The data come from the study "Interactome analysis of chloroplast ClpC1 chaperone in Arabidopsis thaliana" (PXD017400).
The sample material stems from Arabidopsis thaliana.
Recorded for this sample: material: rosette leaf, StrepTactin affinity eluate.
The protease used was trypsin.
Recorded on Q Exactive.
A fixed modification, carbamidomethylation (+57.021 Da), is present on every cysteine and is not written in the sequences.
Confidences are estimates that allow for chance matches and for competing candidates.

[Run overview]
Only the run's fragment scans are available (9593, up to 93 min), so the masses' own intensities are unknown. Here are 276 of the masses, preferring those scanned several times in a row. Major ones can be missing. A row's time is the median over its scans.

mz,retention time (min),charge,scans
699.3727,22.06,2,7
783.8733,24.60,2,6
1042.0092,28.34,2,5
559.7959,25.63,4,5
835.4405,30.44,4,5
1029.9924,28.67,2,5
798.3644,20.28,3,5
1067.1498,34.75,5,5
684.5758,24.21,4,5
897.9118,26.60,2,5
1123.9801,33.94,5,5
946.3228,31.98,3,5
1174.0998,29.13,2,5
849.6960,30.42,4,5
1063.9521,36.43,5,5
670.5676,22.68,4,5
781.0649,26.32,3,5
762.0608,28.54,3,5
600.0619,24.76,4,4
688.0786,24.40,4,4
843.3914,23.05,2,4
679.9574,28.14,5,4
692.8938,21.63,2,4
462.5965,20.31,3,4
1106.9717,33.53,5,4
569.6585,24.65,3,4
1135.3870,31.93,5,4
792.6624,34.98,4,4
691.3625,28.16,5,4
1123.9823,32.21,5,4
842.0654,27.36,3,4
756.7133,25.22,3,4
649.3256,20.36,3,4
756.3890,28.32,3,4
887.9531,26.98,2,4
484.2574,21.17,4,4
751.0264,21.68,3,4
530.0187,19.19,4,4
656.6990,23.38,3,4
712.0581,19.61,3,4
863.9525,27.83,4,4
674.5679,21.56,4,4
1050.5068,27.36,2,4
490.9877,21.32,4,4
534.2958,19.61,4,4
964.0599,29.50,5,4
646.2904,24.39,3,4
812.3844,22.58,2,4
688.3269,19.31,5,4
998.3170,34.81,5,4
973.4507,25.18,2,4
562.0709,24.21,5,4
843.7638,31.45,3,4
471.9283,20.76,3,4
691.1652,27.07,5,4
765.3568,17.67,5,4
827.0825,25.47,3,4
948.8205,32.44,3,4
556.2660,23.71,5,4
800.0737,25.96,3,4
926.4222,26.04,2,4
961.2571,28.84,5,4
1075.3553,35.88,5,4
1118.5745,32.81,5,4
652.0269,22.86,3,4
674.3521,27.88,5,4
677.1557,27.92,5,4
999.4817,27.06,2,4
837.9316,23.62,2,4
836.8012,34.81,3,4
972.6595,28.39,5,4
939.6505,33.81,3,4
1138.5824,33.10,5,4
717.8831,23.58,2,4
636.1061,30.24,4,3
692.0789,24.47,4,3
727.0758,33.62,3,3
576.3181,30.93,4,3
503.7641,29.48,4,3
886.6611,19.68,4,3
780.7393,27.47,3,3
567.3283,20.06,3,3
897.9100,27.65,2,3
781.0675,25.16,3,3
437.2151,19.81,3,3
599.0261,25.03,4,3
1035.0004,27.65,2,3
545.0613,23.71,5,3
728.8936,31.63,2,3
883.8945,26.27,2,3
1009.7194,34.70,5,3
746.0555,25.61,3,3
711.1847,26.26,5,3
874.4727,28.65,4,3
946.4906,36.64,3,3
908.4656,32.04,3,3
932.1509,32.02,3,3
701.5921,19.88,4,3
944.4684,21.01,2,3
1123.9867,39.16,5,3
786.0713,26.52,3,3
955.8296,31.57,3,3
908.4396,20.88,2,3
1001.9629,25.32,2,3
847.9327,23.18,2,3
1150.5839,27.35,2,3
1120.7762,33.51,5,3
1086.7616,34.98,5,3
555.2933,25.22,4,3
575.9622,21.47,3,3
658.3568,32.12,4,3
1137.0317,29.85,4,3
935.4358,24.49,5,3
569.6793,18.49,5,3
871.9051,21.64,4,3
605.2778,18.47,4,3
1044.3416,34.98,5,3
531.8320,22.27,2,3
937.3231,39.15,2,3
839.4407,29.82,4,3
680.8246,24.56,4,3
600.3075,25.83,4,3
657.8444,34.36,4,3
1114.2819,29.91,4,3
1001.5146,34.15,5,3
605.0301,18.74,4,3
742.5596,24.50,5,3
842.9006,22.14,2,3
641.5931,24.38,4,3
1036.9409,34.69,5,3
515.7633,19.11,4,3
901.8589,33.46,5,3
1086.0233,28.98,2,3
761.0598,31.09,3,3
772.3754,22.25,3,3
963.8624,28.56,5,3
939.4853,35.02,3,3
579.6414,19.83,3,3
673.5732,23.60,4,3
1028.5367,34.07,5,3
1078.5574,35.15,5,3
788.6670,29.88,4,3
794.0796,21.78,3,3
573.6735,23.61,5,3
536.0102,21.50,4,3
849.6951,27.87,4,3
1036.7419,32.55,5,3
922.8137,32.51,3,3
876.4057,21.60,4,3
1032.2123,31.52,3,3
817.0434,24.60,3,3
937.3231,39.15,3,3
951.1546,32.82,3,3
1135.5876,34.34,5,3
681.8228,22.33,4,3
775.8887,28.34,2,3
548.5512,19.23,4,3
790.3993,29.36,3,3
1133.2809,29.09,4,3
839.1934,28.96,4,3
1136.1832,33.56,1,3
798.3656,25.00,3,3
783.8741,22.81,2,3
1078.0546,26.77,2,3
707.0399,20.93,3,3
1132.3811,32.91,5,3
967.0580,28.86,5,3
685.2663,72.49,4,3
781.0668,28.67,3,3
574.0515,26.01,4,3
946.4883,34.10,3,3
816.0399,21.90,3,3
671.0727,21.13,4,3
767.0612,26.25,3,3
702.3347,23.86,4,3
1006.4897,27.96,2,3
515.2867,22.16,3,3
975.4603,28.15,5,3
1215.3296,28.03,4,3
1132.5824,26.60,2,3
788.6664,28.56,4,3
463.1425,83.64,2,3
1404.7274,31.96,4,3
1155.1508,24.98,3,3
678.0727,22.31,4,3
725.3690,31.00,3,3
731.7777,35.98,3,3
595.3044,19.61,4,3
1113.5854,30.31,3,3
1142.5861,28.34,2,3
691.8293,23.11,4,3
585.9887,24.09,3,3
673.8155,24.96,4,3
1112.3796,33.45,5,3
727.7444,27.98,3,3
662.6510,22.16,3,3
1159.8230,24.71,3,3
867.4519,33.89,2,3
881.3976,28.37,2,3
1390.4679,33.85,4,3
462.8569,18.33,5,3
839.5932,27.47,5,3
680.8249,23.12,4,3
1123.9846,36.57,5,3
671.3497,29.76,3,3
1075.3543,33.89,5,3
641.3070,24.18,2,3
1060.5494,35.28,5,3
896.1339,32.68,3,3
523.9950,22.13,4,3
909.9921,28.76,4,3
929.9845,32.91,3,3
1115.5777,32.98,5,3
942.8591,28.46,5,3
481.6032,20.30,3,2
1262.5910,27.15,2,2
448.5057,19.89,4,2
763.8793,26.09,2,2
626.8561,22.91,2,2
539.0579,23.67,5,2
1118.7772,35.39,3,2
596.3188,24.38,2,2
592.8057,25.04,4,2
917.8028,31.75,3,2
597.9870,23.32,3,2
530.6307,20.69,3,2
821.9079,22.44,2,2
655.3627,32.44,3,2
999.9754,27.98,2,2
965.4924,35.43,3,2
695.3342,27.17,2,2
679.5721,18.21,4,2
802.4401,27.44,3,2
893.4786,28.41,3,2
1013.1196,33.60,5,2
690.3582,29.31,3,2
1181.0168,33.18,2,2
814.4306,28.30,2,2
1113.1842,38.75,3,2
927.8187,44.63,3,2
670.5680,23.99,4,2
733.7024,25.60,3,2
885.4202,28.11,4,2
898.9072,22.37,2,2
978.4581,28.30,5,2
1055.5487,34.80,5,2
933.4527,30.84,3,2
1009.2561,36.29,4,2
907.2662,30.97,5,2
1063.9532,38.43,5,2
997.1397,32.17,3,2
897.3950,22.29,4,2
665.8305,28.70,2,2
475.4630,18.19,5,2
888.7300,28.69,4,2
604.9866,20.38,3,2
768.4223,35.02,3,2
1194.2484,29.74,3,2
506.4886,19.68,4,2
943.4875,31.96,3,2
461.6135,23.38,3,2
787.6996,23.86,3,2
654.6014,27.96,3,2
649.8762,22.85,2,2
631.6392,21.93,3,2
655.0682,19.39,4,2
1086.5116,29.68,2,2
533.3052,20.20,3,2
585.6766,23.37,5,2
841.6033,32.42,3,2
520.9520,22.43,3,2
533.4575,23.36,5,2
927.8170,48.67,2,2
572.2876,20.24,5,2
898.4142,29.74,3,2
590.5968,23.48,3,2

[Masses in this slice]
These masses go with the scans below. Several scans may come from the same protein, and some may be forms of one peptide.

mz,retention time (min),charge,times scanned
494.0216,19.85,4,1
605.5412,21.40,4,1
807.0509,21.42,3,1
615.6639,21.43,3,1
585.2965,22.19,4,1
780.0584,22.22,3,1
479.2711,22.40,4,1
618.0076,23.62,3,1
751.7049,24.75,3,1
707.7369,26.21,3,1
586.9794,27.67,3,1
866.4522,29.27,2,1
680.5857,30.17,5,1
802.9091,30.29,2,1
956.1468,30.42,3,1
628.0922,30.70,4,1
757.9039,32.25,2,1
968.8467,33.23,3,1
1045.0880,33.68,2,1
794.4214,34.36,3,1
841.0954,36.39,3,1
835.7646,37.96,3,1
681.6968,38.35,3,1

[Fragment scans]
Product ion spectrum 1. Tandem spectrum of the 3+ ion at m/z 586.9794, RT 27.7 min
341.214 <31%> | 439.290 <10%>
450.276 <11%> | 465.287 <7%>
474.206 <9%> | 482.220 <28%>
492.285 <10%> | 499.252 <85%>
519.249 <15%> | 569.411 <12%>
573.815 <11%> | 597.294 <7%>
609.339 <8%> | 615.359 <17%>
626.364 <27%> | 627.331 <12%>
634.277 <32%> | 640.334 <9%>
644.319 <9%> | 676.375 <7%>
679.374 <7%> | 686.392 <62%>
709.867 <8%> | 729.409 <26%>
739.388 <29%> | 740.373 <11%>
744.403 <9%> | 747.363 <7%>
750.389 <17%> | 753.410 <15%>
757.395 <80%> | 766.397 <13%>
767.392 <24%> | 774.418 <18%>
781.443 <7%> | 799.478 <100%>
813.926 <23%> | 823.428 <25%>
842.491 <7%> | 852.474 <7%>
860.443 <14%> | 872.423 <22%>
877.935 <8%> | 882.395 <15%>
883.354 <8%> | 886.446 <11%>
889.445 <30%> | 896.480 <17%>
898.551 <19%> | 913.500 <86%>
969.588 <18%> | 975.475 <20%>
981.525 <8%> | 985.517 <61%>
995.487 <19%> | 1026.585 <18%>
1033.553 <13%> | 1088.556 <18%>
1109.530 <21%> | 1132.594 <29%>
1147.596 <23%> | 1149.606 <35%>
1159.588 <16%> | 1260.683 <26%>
Sequence: LNIREMIDFKPPTAN (prob. 99%)
Assignments:
| m/z | ion |
|---|---|
| 341.21 | b_3 |
| 482.22 | y_5-NH3 |
| 499.25 | y_5 |
| 609.34 | b_5-NH3 |
| 626.36 | b_5 |
| 679.37 | b_11++ |
| 709.87 | y_12++ |
| 729.41 | a_6 |
| 739.39 | b_6-H2O |
| 740.37 | b_6-NH3 |
| 757.40 | b_6 |
| 766.40 | y_13++ |
| 774.42 | y_7 |
| 813.93 | b_14++ |
| 823.43 | y_14++ |
| 852.47 | b_7-H2O |
| 872.42 | y_8-NH3 |
| 889.45 | y_8 |
| 985.52 | b_8 |
| 1132.59 | b_9 |
| 1260.68 | b_10 |

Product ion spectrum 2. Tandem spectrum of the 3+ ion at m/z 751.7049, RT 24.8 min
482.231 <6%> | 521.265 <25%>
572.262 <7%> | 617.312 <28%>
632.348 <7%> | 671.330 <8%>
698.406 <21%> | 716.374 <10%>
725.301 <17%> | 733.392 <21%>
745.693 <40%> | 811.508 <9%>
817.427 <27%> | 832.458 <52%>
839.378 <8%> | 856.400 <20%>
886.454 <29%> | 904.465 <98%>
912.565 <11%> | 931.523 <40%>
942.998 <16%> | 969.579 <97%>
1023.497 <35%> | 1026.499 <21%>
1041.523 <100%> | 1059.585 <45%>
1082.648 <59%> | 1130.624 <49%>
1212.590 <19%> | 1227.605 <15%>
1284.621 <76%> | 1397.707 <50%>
Sequence: HACISSSIIGWHSTVGQWAR (prob. 99%)
Assignments:
| m/z | ion |
|---|---|
| 521.27 | y_9++ |
| 617.31 | y_5 |
| 716.37 | y_6 |
| 725.30 | b_7-H2O |
| 745.69 | precursor-H2O+++ |
| 817.43 | y_7 |
| 856.40 | b_8 |
| 886.45 | y_16++ |
| 904.47 | y_8 |
| 943.00 | y_17++ |
| 1023.50 | y_9-H2O |
| 1026.50 | b_10 |
| 1041.52 | y_9 |
| 1212.59 | b_11 |
| 1227.61 | y_10 |
| 1284.62 | y_11 |
| 1397.71 | y_12 |

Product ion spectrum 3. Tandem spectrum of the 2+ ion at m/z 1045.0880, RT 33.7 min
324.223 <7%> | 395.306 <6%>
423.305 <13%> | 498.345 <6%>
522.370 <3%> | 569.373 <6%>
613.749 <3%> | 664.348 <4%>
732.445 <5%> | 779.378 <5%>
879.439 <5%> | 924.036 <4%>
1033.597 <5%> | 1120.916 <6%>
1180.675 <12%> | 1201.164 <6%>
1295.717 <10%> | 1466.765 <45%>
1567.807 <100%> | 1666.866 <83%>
Sequence: VPLIVTGNDFSTLYAPLIR (prob. 99%)
Assignments:
| m/z | ion |
|---|---|
| 423.31 | b_4 |
| 498.35 | y_4 |
| 522.37 | b_5 |
| 569.37 | y_5 |
| 732.45 | y_6 |
| 1033.60 | y_9 |
| 1180.68 | y_10 |
| 1295.72 | y_11 |
| 1466.77 | y_13 |
| 1567.81 | y_14 |
| 1666.87 | y_15 |

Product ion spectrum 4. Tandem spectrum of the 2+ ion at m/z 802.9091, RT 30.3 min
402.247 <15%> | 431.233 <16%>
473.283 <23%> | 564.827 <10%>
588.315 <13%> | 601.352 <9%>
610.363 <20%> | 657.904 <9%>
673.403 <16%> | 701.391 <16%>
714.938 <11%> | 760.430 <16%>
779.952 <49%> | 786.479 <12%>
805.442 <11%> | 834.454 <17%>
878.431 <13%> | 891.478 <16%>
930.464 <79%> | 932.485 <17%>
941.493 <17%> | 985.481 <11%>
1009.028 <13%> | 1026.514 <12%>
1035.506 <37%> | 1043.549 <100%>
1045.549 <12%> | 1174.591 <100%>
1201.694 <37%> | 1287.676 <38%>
Sequence: MSVLMINDIDAGLGR (prob. 99%)
Assignments:
| m/z | ion |
|---|---|
| 402.25 | y_4 |
| 431.23 | b_4 |
| 473.28 | y_5 |
| 588.32 | y_6 |
| 701.39 | y_7 |
| 930.46 | y_9 |
| 1043.55 | y_10 |
| 1174.59 | y_11 |
| 1287.68 | y_12 |

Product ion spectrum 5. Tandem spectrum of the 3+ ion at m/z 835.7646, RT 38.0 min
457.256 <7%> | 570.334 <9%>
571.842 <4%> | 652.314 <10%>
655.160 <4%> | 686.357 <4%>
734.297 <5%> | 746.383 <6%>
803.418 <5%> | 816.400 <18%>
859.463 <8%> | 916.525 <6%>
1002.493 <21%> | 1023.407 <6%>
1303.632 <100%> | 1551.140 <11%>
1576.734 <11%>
Sequence: IAAAQGLYAMVLPGFWMDIGQPR (prob. 90%)
Assignments:
| m/z | ion |
|---|---|
| 457.26 | y_4 |
| 570.33 | y_5 |
| 652.31 | y_11++ |
| 734.30 | int. PGFWMD |
| 816.40 | y_7 |
| 859.46 | b_9 |
| 1303.63 | y_11 |

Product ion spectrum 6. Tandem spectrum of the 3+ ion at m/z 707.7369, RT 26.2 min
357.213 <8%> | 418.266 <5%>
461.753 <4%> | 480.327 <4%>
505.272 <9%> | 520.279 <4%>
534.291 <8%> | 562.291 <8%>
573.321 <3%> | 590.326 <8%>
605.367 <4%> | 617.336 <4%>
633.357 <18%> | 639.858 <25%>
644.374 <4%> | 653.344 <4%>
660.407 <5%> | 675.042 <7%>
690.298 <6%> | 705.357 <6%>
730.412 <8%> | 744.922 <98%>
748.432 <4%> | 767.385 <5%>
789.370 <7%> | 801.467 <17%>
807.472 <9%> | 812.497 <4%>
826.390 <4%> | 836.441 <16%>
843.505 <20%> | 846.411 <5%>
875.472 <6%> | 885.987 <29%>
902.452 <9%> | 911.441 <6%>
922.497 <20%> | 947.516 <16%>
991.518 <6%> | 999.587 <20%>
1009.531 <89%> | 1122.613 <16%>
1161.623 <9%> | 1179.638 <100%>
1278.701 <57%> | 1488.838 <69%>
Sequence: VKEYIPIVGISDFNKLSAK (prob. 99%)
Assignments:
| m/z | ion |
|---|---|
| 357.21 | b_3 |
| 418.27 | y_4 |
| 461.75 | y_8++ |
| 505.27 | y_9++ |
| 520.28 | b_4 |
| 534.29 | int. KEYI |
| 590.33 | y_11++ |
| 605.37 | a_5 |
| 633.36 | b_5 |
| 639.86 | y_12++ |
| 660.41 | y_6 |
| 730.41 | b_6 |
| 744.92 | y_14++ |
| 801.47 | y_15++ |
| 807.47 | y_7 |
| 843.51 | b_7 |
| 922.50 | y_8 |
| 947.52 | y_17++ |
| 991.52 | y_9-H2O |
| 999.59 | b_9 |
| 1009.53 | y_9 |
| 1122.61 | y_10 |
| 1161.62 | y_11-H2O |
| 1179.64 | y_11 |
| 1278.70 | y_12 |
| 1488.84 | y_14 |

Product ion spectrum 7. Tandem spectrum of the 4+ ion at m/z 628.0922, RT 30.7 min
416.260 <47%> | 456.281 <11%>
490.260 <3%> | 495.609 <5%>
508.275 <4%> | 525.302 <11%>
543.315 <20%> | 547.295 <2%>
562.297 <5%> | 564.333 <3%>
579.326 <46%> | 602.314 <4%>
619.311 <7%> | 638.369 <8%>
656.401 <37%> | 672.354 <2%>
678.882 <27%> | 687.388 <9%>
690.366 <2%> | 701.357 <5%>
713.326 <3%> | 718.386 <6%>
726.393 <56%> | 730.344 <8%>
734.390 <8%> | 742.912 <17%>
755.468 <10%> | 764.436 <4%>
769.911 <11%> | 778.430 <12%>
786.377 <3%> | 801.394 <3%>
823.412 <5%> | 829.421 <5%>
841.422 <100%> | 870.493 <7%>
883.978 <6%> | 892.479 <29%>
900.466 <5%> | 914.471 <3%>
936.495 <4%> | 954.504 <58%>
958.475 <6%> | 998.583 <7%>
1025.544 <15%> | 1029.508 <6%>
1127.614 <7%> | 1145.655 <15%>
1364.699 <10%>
Sequence: KDVISIVDKFPNQALDFYGALR (prob. 99%)
Assignments:
| m/z | ion |
|---|---|
| 416.26 | y_4 |
| 456.28 | b_4 |
| 495.61 | b_13+++ |
| 525.30 | b_5-H2O |
| 543.32 | b_5 |
| 547.30 | y_14+++ |
| 562.30 | y_5-NH3 |
| 564.33 | b_10-H2O++ |
| 579.33 | y_5 |
| 656.40 | b_6 |
| 678.88 | b_12++ |
| 726.39 | y_6 |
| 734.39 | b_13-NH3++ |
| 742.91 | b_13++ |
| 755.47 | b_7 |
| 769.91 | b_14-NH3++ |
| 778.43 | b_14++ |
| 823.41 | y_7-H2O |
| 841.42 | y_7 |
| 870.49 | b_8 |
| 883.98 | b_16-NH3++ |
| 892.48 | b_16++ |
| 936.50 | y_8-H2O |
| 954.50 | y_8 |
| 998.58 | b_9 |
| 1025.54 | y_9 |
| 1145.66 | b_10 |
| 1364.70 | y_12 |

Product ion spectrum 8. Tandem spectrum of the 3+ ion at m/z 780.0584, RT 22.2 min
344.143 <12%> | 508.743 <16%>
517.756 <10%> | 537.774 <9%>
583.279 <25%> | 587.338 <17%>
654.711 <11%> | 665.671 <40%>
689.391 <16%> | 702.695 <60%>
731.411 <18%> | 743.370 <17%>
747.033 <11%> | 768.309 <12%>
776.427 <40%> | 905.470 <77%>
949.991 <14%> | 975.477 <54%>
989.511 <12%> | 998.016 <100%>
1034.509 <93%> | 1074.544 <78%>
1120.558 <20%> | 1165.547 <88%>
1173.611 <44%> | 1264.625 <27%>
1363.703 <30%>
Sequence: VDEPSKYGVVVMEESTGRVEK (prob. 90%)
Assignments:
| m/z | ion |
|---|---|
| 344.14 | b_3 |
| 517.76 | y_9++ |
| 537.77 | b_10++ |
| 583.28 | y_10++ |
| 689.39 | y_6 |
| 747.03 | y_20+++ |
| 776.43 | y_7 |
| 905.47 | y_8 |
| 975.48 | b_9 |
| 989.51 | y_18-NH3++ |
| 998.02 | y_18++ |
| 1034.51 | y_9 |
| 1074.54 | b_10 |
| 1165.55 | y_10 |
| 1173.61 | b_11 |
| 1264.63 | y_11 |
| 1363.70 | y_12 |

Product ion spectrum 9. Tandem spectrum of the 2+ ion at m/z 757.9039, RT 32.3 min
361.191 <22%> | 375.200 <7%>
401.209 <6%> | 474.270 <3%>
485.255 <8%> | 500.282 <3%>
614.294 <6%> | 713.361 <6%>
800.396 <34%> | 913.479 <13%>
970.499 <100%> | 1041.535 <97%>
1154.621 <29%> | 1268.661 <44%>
Sequence: VFNLAGLSVEYFR (prob. 99%)
Assignments:
| m/z | ion |
|---|---|
| 361.19 | b_3 |
| 375.20 | int. FNL |
| 474.27 | b_4 |
| 485.26 | y_3 |
| 614.29 | y_4 |
| 713.36 | y_5 |
| 800.40 | y_6 |
| 913.48 | y_7 |
| 970.50 | y_8 |
| 1041.54 | y_9 |
| 1154.62 | y_10 |
| 1268.66 | y_11 |

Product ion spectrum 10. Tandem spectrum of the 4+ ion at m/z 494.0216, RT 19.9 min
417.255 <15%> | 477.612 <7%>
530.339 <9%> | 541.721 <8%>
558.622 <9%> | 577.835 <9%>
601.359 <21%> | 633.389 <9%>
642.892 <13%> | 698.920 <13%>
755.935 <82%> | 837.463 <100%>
Sequence: VAEYNNIRGQLNAINRK (prob. 90%)
Assignments:
| m/z | ion |
|---|---|
| 417.26 | y_3 |
| 530.34 | y_4 |
| 698.92 | y_12++ |
| 755.94 | y_13++ |
| 837.46 | y_14++ |

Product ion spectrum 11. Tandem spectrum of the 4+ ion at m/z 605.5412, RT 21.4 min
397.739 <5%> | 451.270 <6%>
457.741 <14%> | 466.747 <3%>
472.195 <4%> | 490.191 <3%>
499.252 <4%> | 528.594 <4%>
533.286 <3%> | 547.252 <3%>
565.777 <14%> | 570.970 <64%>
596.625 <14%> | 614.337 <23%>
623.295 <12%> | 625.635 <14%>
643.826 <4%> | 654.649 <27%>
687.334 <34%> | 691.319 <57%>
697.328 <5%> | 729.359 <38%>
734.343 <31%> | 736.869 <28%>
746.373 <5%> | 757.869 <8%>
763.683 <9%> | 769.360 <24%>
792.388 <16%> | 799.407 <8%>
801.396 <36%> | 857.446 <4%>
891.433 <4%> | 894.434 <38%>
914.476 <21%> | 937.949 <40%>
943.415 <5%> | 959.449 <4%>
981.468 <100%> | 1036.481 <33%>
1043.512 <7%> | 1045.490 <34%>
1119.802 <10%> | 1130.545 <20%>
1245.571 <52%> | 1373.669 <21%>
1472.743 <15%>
Sequence: LSEQSSWEVKDSEGKDYLYR (prob. 99%)
Assignments:
| m/z | ion |
|---|---|
| 451.27 | y_3 |
| 457.74 | y_7++ |
| 490.19 | int. SSWE |
| 565.78 | y_9++ |
| 596.63 | y_14+++ |
| 614.34 | y_4 |
| 623.30 | y_10++ |
| 625.64 | y_15+++ |
| 654.65 | y_16+++ |
| 687.33 | y_11++ |
| 697.33 | y_17+++ |
| 729.36 | y_5 |
| 736.87 | y_12++ |
| 769.36 | y_19+++ |
| 792.39 | y_13-H2O++ |
| 801.40 | y_13++ |
| 857.45 | y_6 |
| 894.43 | y_14++ |
| 914.48 | y_7 |
| 937.95 | y_15++ |
| 981.47 | y_16++ |
| 1036.48 | y_17-H2O++ |
| 1043.51 | y_8 |
| 1045.49 | y_17++ |
| 1130.55 | y_9 |
| 1245.57 | y_10 |
| 1373.67 | y_11 |
| 1472.74 | y_12 |

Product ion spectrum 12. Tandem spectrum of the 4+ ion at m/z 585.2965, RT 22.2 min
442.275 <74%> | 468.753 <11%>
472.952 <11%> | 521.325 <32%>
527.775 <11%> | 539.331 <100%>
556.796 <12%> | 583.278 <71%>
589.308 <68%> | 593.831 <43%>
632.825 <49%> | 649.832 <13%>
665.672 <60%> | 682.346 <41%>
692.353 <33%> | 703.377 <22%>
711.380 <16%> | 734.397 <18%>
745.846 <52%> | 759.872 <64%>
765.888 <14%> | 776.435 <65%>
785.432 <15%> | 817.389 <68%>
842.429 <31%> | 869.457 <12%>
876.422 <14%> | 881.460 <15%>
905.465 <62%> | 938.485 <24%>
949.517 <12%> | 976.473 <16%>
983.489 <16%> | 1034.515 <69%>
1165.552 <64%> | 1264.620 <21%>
The same neutral mass as scan 8, at another charge and at about the same time. The peaks in common include that scan's y_7, y_8, y_9, y_10, y_10++ and y_11.
Sequence: VDEPSKYGVVVMEESTGRVEK (prob. 90%)
Assignments:
| m/z | ion |
|---|---|
| 583.28 | y_10++ |
| 632.83 | y_11++ |
| 665.67 | y_18+++ |
| 682.35 | y_12++ |
| 776.44 | y_7 |
| 876.42 | b_8 |
| 905.47 | y_8 |
| 1034.52 | y_9 |
| 1165.55 | y_10 |
| 1264.62 | y_11 |

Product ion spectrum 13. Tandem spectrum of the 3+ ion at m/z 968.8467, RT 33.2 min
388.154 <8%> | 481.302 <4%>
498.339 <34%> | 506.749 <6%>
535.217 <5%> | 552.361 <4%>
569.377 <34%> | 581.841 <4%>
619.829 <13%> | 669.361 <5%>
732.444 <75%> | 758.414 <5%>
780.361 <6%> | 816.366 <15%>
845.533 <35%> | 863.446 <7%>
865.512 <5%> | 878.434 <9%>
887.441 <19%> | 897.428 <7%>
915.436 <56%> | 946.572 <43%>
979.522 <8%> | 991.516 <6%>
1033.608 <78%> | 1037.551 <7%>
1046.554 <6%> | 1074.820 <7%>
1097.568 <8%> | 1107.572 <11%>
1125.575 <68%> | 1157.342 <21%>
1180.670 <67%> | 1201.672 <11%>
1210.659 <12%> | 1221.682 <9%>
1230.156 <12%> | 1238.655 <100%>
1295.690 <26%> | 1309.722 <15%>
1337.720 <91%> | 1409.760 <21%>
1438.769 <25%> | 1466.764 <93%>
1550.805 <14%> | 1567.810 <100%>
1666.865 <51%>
Against scan 3, the neutral mass is about 815.36 Da heavier. The peaks in common include scan 3's y_5, y_6, y_9, y_10, y_11, y_13, y_14 and y_15. Shifted by that mass: scan 3's b_4 to 1238.66 (b_11 here), b_5 to 1337.72 (b_12 here).
Sequence: EADMVNRVPLIVTGNDFSTLYAPLIR (prob. 99%)
Assignments:
| m/z | ion |
|---|---|
| 498.34 | y_4 |
| 506.75 | b_9++ |
| 569.38 | y_5 |
| 581.84 | y_10-H2O++ |
| 619.83 | b_11++ |
| 669.36 | b_12++ |
| 732.44 | y_6 |
| 816.37 | b_7 |
| 845.53 | y_7 |
| 887.44 | a_8 |
| 897.43 | b_8-H2O |
| 915.44 | b_8 |
| 946.57 | y_8 |
| 1033.61 | y_9 |
| 1107.57 | b_10-H2O |
| 1125.58 | b_10 |
| 1180.67 | y_10 |
| 1210.66 | a_11 |
| 1238.66 | b_11 |
| 1295.69 | y_11 |
| 1309.72 | a_12 |
| 1337.72 | b_12 |
| 1409.76 | y_12 |
| 1438.77 | b_13 |
| 1466.76 | y_13 |
| 1550.81 | y_14-NH3 |
| 1567.81 | y_14 |
| 1666.87 | y_15 |

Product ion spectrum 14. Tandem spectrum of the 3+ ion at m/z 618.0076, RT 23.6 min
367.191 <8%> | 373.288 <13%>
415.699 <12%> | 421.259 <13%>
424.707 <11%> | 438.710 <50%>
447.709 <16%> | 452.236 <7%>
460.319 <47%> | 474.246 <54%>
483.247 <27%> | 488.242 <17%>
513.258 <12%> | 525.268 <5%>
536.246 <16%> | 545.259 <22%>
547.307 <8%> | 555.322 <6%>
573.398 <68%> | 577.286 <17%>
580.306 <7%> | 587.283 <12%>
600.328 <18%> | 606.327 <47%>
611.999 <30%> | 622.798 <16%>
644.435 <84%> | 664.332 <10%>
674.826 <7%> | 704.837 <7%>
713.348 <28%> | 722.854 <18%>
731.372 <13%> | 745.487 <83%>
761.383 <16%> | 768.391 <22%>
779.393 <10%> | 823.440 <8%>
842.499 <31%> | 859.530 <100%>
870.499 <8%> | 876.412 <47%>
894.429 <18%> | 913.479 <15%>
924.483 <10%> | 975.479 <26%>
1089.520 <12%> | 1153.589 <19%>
Sequence: ETKKEYDVNTAISLLK (prob. 99%)
Assignments:
| m/z | ion |
|---|---|
| 373.29 | y_3 |
| 421.26 | y_8-H2O++ |
| 438.71 | b_7-H2O++ |
| 447.71 | b_7++ |
| 460.32 | y_4 |
| 488.24 | b_8-H2O++ |
| 545.26 | b_9-H2O++ |
| 573.40 | y_5 |
| 612.00 | precursor-H2O+++ |
| 644.44 | y_6 |
| 731.37 | b_13-H2O++ |
| 745.49 | y_7 |
| 761.38 | b_6-H2O |
| 779.39 | b_6 |
| 842.50 | y_8-NH3 |
| 859.53 | y_8 |
| 876.41 | b_7-H2O |
| 894.43 | b_7 |
| 975.48 | b_8-H2O |
| 1089.52 | b_9-H2O |

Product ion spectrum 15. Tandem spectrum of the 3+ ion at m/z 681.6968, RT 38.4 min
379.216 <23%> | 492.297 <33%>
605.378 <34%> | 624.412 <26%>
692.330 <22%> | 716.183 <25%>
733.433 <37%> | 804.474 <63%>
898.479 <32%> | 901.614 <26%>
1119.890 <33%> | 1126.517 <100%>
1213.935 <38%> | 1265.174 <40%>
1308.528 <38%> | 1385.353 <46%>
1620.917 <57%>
Sequence: FTN[Deamidated]GRTYVDALAQILGFR (prob. 90%)
Assignments:
| m/z | ion |
|---|---|
| 379.22 | y_3 |
| 492.30 | y_4 |
| 605.38 | y_5 |
| 733.43 | y_6 |
| 804.47 | y_7 |
| 1126.52 | b_10 |

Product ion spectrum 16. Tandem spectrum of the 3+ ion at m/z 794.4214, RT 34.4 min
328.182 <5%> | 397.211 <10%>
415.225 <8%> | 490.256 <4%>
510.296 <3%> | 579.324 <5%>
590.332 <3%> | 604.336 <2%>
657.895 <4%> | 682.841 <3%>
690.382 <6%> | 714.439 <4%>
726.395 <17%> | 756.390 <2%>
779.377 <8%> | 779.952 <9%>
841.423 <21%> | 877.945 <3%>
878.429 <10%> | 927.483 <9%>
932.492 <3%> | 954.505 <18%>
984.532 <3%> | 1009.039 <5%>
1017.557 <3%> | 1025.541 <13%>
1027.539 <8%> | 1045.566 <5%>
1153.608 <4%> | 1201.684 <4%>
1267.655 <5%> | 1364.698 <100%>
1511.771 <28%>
Compared with scan 7, this peptide measures about 128.10 Da lighter. Recurring here: that scan's y_5, y_6, y_7, y_8, y_9 and y_12. Moved by the same mass: scan 7's b_4 to 328.18 (b_3 here), b_5 to 415.23 (b_4 here), b_10 to 1017.56 (b_9 here).
Sequence: DVISIVDKFPNQALDFYGALR (prob. 99%)
Assignments:
| m/z | ion |
|---|---|
| 328.18 | b_3 |
| 397.21 | b_4-H2O |
| 415.23 | b_4 |
| 510.30 | b_5-H2O |
| 579.32 | y_5 |
| 682.84 | y_12++ |
| 726.40 | y_6 |
| 756.39 | y_13++ |
| 841.42 | y_7 |
| 877.95 | y_15++ |
| 927.48 | y_16++ |
| 954.51 | y_8 |
| 1017.56 | b_9 |
| 1025.54 | y_9 |
| 1027.54 | y_18++ |
| 1153.61 | y_10 |
| 1267.66 | y_11 |
| 1364.70 | y_12 |
| 1511.77 | y_13 |

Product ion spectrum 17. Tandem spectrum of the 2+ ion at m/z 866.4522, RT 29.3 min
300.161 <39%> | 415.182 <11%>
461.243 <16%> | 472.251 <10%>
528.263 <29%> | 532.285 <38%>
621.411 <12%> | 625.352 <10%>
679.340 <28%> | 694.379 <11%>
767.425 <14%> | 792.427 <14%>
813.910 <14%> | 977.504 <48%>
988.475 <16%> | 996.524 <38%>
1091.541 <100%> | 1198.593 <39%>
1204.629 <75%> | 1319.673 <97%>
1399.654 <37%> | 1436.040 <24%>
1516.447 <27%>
Sequence: ADLLDINGQIFAEQGK (prob. 99%)
Assignments:
| m/z | ion |
|---|---|
| 300.16 | b_3 |
| 461.24 | y_4 |
| 528.26 | b_5 |
| 679.34 | y_6 |
| 792.43 | y_7 |
| 977.50 | y_9 |
| 1091.54 | y_10 |
| 1204.63 | y_11 |
| 1319.67 | y_12 |

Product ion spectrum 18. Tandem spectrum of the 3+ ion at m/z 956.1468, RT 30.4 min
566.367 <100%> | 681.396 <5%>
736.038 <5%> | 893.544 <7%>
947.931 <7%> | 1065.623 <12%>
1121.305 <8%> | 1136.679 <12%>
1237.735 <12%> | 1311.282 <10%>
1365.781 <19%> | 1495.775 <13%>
Sequence: VAAEADLDTEEDLEQTATAVLDPPKPK (prob. 90%)
Assignments:
| m/z | ion |
|---|---|
| 566.37 | y_5 |
| 681.40 | y_6 |
| 893.54 | y_8 |
| 1065.62 | y_10 |
| 1136.68 | y_11 |
| 1237.74 | y_12 |
| 1365.78 | y_13 |

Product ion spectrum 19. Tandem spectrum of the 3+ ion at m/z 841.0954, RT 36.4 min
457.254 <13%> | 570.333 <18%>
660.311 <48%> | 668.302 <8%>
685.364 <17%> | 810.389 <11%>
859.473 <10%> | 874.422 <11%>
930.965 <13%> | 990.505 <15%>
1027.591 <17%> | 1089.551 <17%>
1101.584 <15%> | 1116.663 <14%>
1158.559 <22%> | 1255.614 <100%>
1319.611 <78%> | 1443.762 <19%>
Compared with scan 5, this peptide measures about 15.99 Da heavier. The peaks in common include scan 5's b_9, y_4 and y_5. Moved by the same mass, divided by the ion's charge: scan 5's y_11 to 1319.61, y_11++ to 660.31.
Sequence: IAAAQGLYAMVLPGFWM[Oxidation]DIGQPR (prob. 90%)
Assignments:
| m/z | ion |
|---|---|
| 457.25 | y_4 |
| 570.33 | y_5 |
| 660.31 | y_11++ |
| 685.36 | y_6 |
| 859.47 | b_9 |
| 990.51 | b_10 |
| 1158.56 | y_10-CH4SO |
| 1255.61 | y_11-CH4SO |
| 1319.61 | y_11 |

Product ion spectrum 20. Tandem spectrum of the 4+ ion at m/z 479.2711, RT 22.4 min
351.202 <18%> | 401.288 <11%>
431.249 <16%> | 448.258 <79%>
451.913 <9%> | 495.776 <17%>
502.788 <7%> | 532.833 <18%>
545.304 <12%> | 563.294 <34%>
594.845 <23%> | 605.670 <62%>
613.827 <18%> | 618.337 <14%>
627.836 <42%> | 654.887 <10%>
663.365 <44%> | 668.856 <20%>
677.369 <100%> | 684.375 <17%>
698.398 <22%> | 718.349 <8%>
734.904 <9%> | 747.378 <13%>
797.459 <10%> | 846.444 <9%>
Sequence: VEFRADKTGIVHIPFGK (prob. 99%)
Assignments:
| m/z | ion |
|---|---|
| 351.20 | y_3 |
| 448.26 | y_4 |
| 451.91 | b_12+++ |
| 605.67 | y_16+++ |
| 668.86 | b_12-NH3++ |
| 677.37 | b_12++ |
| 698.40 | y_6 |
| 718.35 | b_6 |
| 797.46 | y_7 |
| 846.44 | b_7 |

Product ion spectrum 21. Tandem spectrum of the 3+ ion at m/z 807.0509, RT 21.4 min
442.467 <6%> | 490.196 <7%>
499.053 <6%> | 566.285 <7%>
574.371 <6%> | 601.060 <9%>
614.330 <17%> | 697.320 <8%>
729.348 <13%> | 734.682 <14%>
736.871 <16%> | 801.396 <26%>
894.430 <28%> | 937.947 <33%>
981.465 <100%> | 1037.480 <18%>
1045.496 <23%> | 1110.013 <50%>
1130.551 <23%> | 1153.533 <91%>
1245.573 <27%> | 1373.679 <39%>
Same neutral mass as scan 11, in a different charge state and at about the same time. The peaks in common include scan 11's y_10, y_11, y_12++, y_13++, y_14++, y_15++, y_16++ and y_17++.
Sequence: LSEQSSWEVKDSEGKDYLYR (prob. 99%)
Assignments:
| m/z | ion |
|---|---|
| 490.20 | int. SSWE |
| 614.33 | y_4 |
| 729.35 | y_5 |
| 736.87 | y_12++ |
| 801.40 | y_13++ |
| 894.43 | y_14++ |
| 937.95 | y_15++ |
| 981.47 | y_16++ |
| 1045.50 | y_17++ |
| 1110.01 | y_18++ |
| 1130.55 | y_9 |
| 1153.53 | y_19++ |
| 1245.57 | y_10 |
| 1373.68 | y_11 |

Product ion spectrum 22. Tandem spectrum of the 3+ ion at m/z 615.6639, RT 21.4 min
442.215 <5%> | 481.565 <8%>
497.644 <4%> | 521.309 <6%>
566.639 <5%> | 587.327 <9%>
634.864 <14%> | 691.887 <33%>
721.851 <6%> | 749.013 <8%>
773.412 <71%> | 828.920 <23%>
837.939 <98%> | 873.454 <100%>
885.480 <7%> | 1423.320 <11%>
Compared with scan 10, the neutral mass is about 128.09 Da lighter. Moved by the same mass, divided by the ion's charge: that scan's y_12++ to 634.86 (y_11++ here), y_13++ to 691.89 (y_12++ here), y_14++ to 773.41 (y_13++ here).
Sequence: VAEYNNIRGQLNAINR (prob. 99%)
Assignments:
| m/z | ion |
|---|---|
| 521.31 | y_9++ |
| 587.33 | y_5 |
| 634.86 | y_11++ |
| 691.89 | y_12++ |
| 773.41 | y_13++ |
| 828.92 | y_14-H2O++ |
| 837.94 | y_14++ |
| 873.45 | y_15++ |
| 885.48 | y_8 |

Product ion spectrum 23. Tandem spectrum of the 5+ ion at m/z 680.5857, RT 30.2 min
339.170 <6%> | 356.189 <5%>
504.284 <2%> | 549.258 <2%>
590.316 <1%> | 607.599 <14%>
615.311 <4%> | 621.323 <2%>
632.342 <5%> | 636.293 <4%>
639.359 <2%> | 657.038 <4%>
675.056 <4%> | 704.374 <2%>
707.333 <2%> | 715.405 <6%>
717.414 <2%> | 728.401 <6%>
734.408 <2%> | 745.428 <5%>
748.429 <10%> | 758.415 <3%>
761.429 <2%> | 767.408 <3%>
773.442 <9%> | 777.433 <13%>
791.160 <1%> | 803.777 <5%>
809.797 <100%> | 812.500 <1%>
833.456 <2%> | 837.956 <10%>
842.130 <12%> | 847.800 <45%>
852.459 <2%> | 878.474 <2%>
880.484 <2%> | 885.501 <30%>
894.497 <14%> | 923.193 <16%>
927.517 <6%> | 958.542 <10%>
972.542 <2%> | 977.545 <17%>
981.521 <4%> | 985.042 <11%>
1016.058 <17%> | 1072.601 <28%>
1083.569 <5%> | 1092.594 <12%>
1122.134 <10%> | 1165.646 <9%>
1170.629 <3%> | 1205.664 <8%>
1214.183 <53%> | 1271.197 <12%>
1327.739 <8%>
Sequence: INAGIYLLNPSVLDKIELRPTSIEKETFPK (prob. 98%)
Assignments:
| m/z | ion |
|---|---|
| 339.17 | b_4-NH3 |
| 356.19 | b_4 |
| 504.28 | int. YLLN |
| 590.32 | y_10++ |
| 615.31 | b_6-NH3 |
| 621.32 | y_5 |
| 632.34 | b_6 |
| 639.36 | y_16+++ |
| 715.41 | y_18+++ |
| 728.40 | b_7-NH3 |
| 745.43 | b_7 |
| 748.43 | y_19+++ |
| 773.44 | y_13++ |
| 777.43 | y_20+++ |
| 809.80 | y_21+++ |
| 837.96 | y_14++ |
| 847.80 | y_22+++ |
| 878.47 | y_7 |
| 885.50 | y_23+++ |
| 894.50 | y_15++ |
| 923.19 | y_24+++ |
| 927.52 | b_17++ |
| 958.54 | y_16++ |
| 972.54 | b_9 |
| 977.55 | y_25+++ |
| 1016.06 | y_17++ |
| 1072.60 | y_18++ |
| 1122.13 | y_19++ |
| 1165.65 | y_20++ |
| 1205.66 | y_21-NH3++ |
| 1214.18 | y_21++ |
| 1271.20 | y_22++ |
| 1327.74 | y_23++ |

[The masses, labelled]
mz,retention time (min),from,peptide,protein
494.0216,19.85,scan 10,VAEYNNIRGQLNAINRK,VHA-C
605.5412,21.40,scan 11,LSEQSSWEVKDSEGKDYLYR,"Ribulose bisphosphate carboxylase/oxygenase activase, chloroplastic (A0A5S9WTY3)"
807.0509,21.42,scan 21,LSEQSSWEVKDSEGKDYLYR,"Ribulose bisphosphate carboxylase/oxygenase activase, chloroplastic (A0A5S9WTY3)"
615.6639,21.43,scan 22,VAEYNNIRGQLNAINR,VHA-C
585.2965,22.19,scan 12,VDEPSKYGVVVMEESTGRVEK,CYT1
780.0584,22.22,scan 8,VDEPSKYGVVVMEESTGRVEK,CYT1
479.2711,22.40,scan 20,VEFRADKTGIVHIPFGK,RPL1
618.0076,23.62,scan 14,ETKKEYDVNTAISLLK,RPL1
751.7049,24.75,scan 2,HACISSSIIGWHSTVGQWAR,CYT1
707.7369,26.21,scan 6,VKEYIPIVGISDFNKLSAK,ASP2
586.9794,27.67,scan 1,LNIREMIDFKPPTAN,RPL1
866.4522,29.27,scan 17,ADLLDINGQIFAEQGK,At5g58330
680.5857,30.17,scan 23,INAGIYLLNPSVLDKIELRPTSIEKETFPK,CYT1
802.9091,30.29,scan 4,MSVLMINDIDAGLGR,"Ribulose bisphosphate carboxylase/oxygenase activase, chloroplastic (A0A5S9WTY3)"
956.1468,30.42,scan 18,VAAEADLDTEEDLEQTATAVLDPPKPK,RPL1
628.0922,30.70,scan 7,KDVISIVDKFPNQALDFYGALR,"Ribulose bisphosphate carboxylase/oxygenase activase, chloroplastic (A0A5S9WTY3)"
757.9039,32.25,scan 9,VFNLAGLSVEYFR,ASP2
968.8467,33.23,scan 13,EADMVNRVPLIVTGNDFSTLYAPLIR,"Ribulose bisphosphate carboxylase/oxygenase activase, chloroplastic (A0A5S9WTY3)"
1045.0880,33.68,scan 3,VPLIVTGNDFSTLYAPLIR,"Ribulose bisphosphate carboxylase/oxygenase activase, chloroplastic (A0A5S9WTY3)"
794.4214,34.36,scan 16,DVISIVDKFPNQALDFYGALR,"Ribulose bisphosphate carboxylase/oxygenase activase, chloroplastic (A0A5S9WTY3)"
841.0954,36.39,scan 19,IAAAQGLYAMVLPGFWM[Oxidation]DIGQPR,CYT1
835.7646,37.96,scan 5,IAAAQGLYAMVLPGFWMDIGQPR,CYT1
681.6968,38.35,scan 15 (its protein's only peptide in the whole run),FTN[Deamidated]GRTYVDALAQILGFR,At1g33811 (rests on one peptide)

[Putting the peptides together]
- Scans 1, 14, 18 and 20: 4 peptides of Large ribosomal subunit protein uL1c (RPL1, Q9LY66). These scans cover residues 72-98, 124-139, 269-285 and 332-346 of its 346 residues.
- Scans 2, 5, 8, 12, 19 and 23: 4 peptides of Mannose-1-phosphate guanylyltransferase 1 (CYT1, O22287). These scans cover residues 139-159, 172-224 and 301-320 of its 361 residues.
- Scans 3, 4, 7, 11, 13, 16 and 21: 6 peptides of Ribulose bisphosphate carboxylase/oxygenase activase, chloroplastic (At1g73110, A0A5S9WTY3). These scans cover residues 64-83, 229-243, 278-303 and 335-356 of its 432 residues.
- Scans 6 and 9: 2 peptides of Aspartate aminotransferase, cytoplasmic isozyme 1 (ASP2, P46645). These scans cover residues 66-84 and 140-152 of its 405 residues.
- Scans 10 and 22: 2 peptides of V-type proton ATPase subunit C (VHA-C, Q9SDS7). These scans cover residues 140-156 of its 375 residues.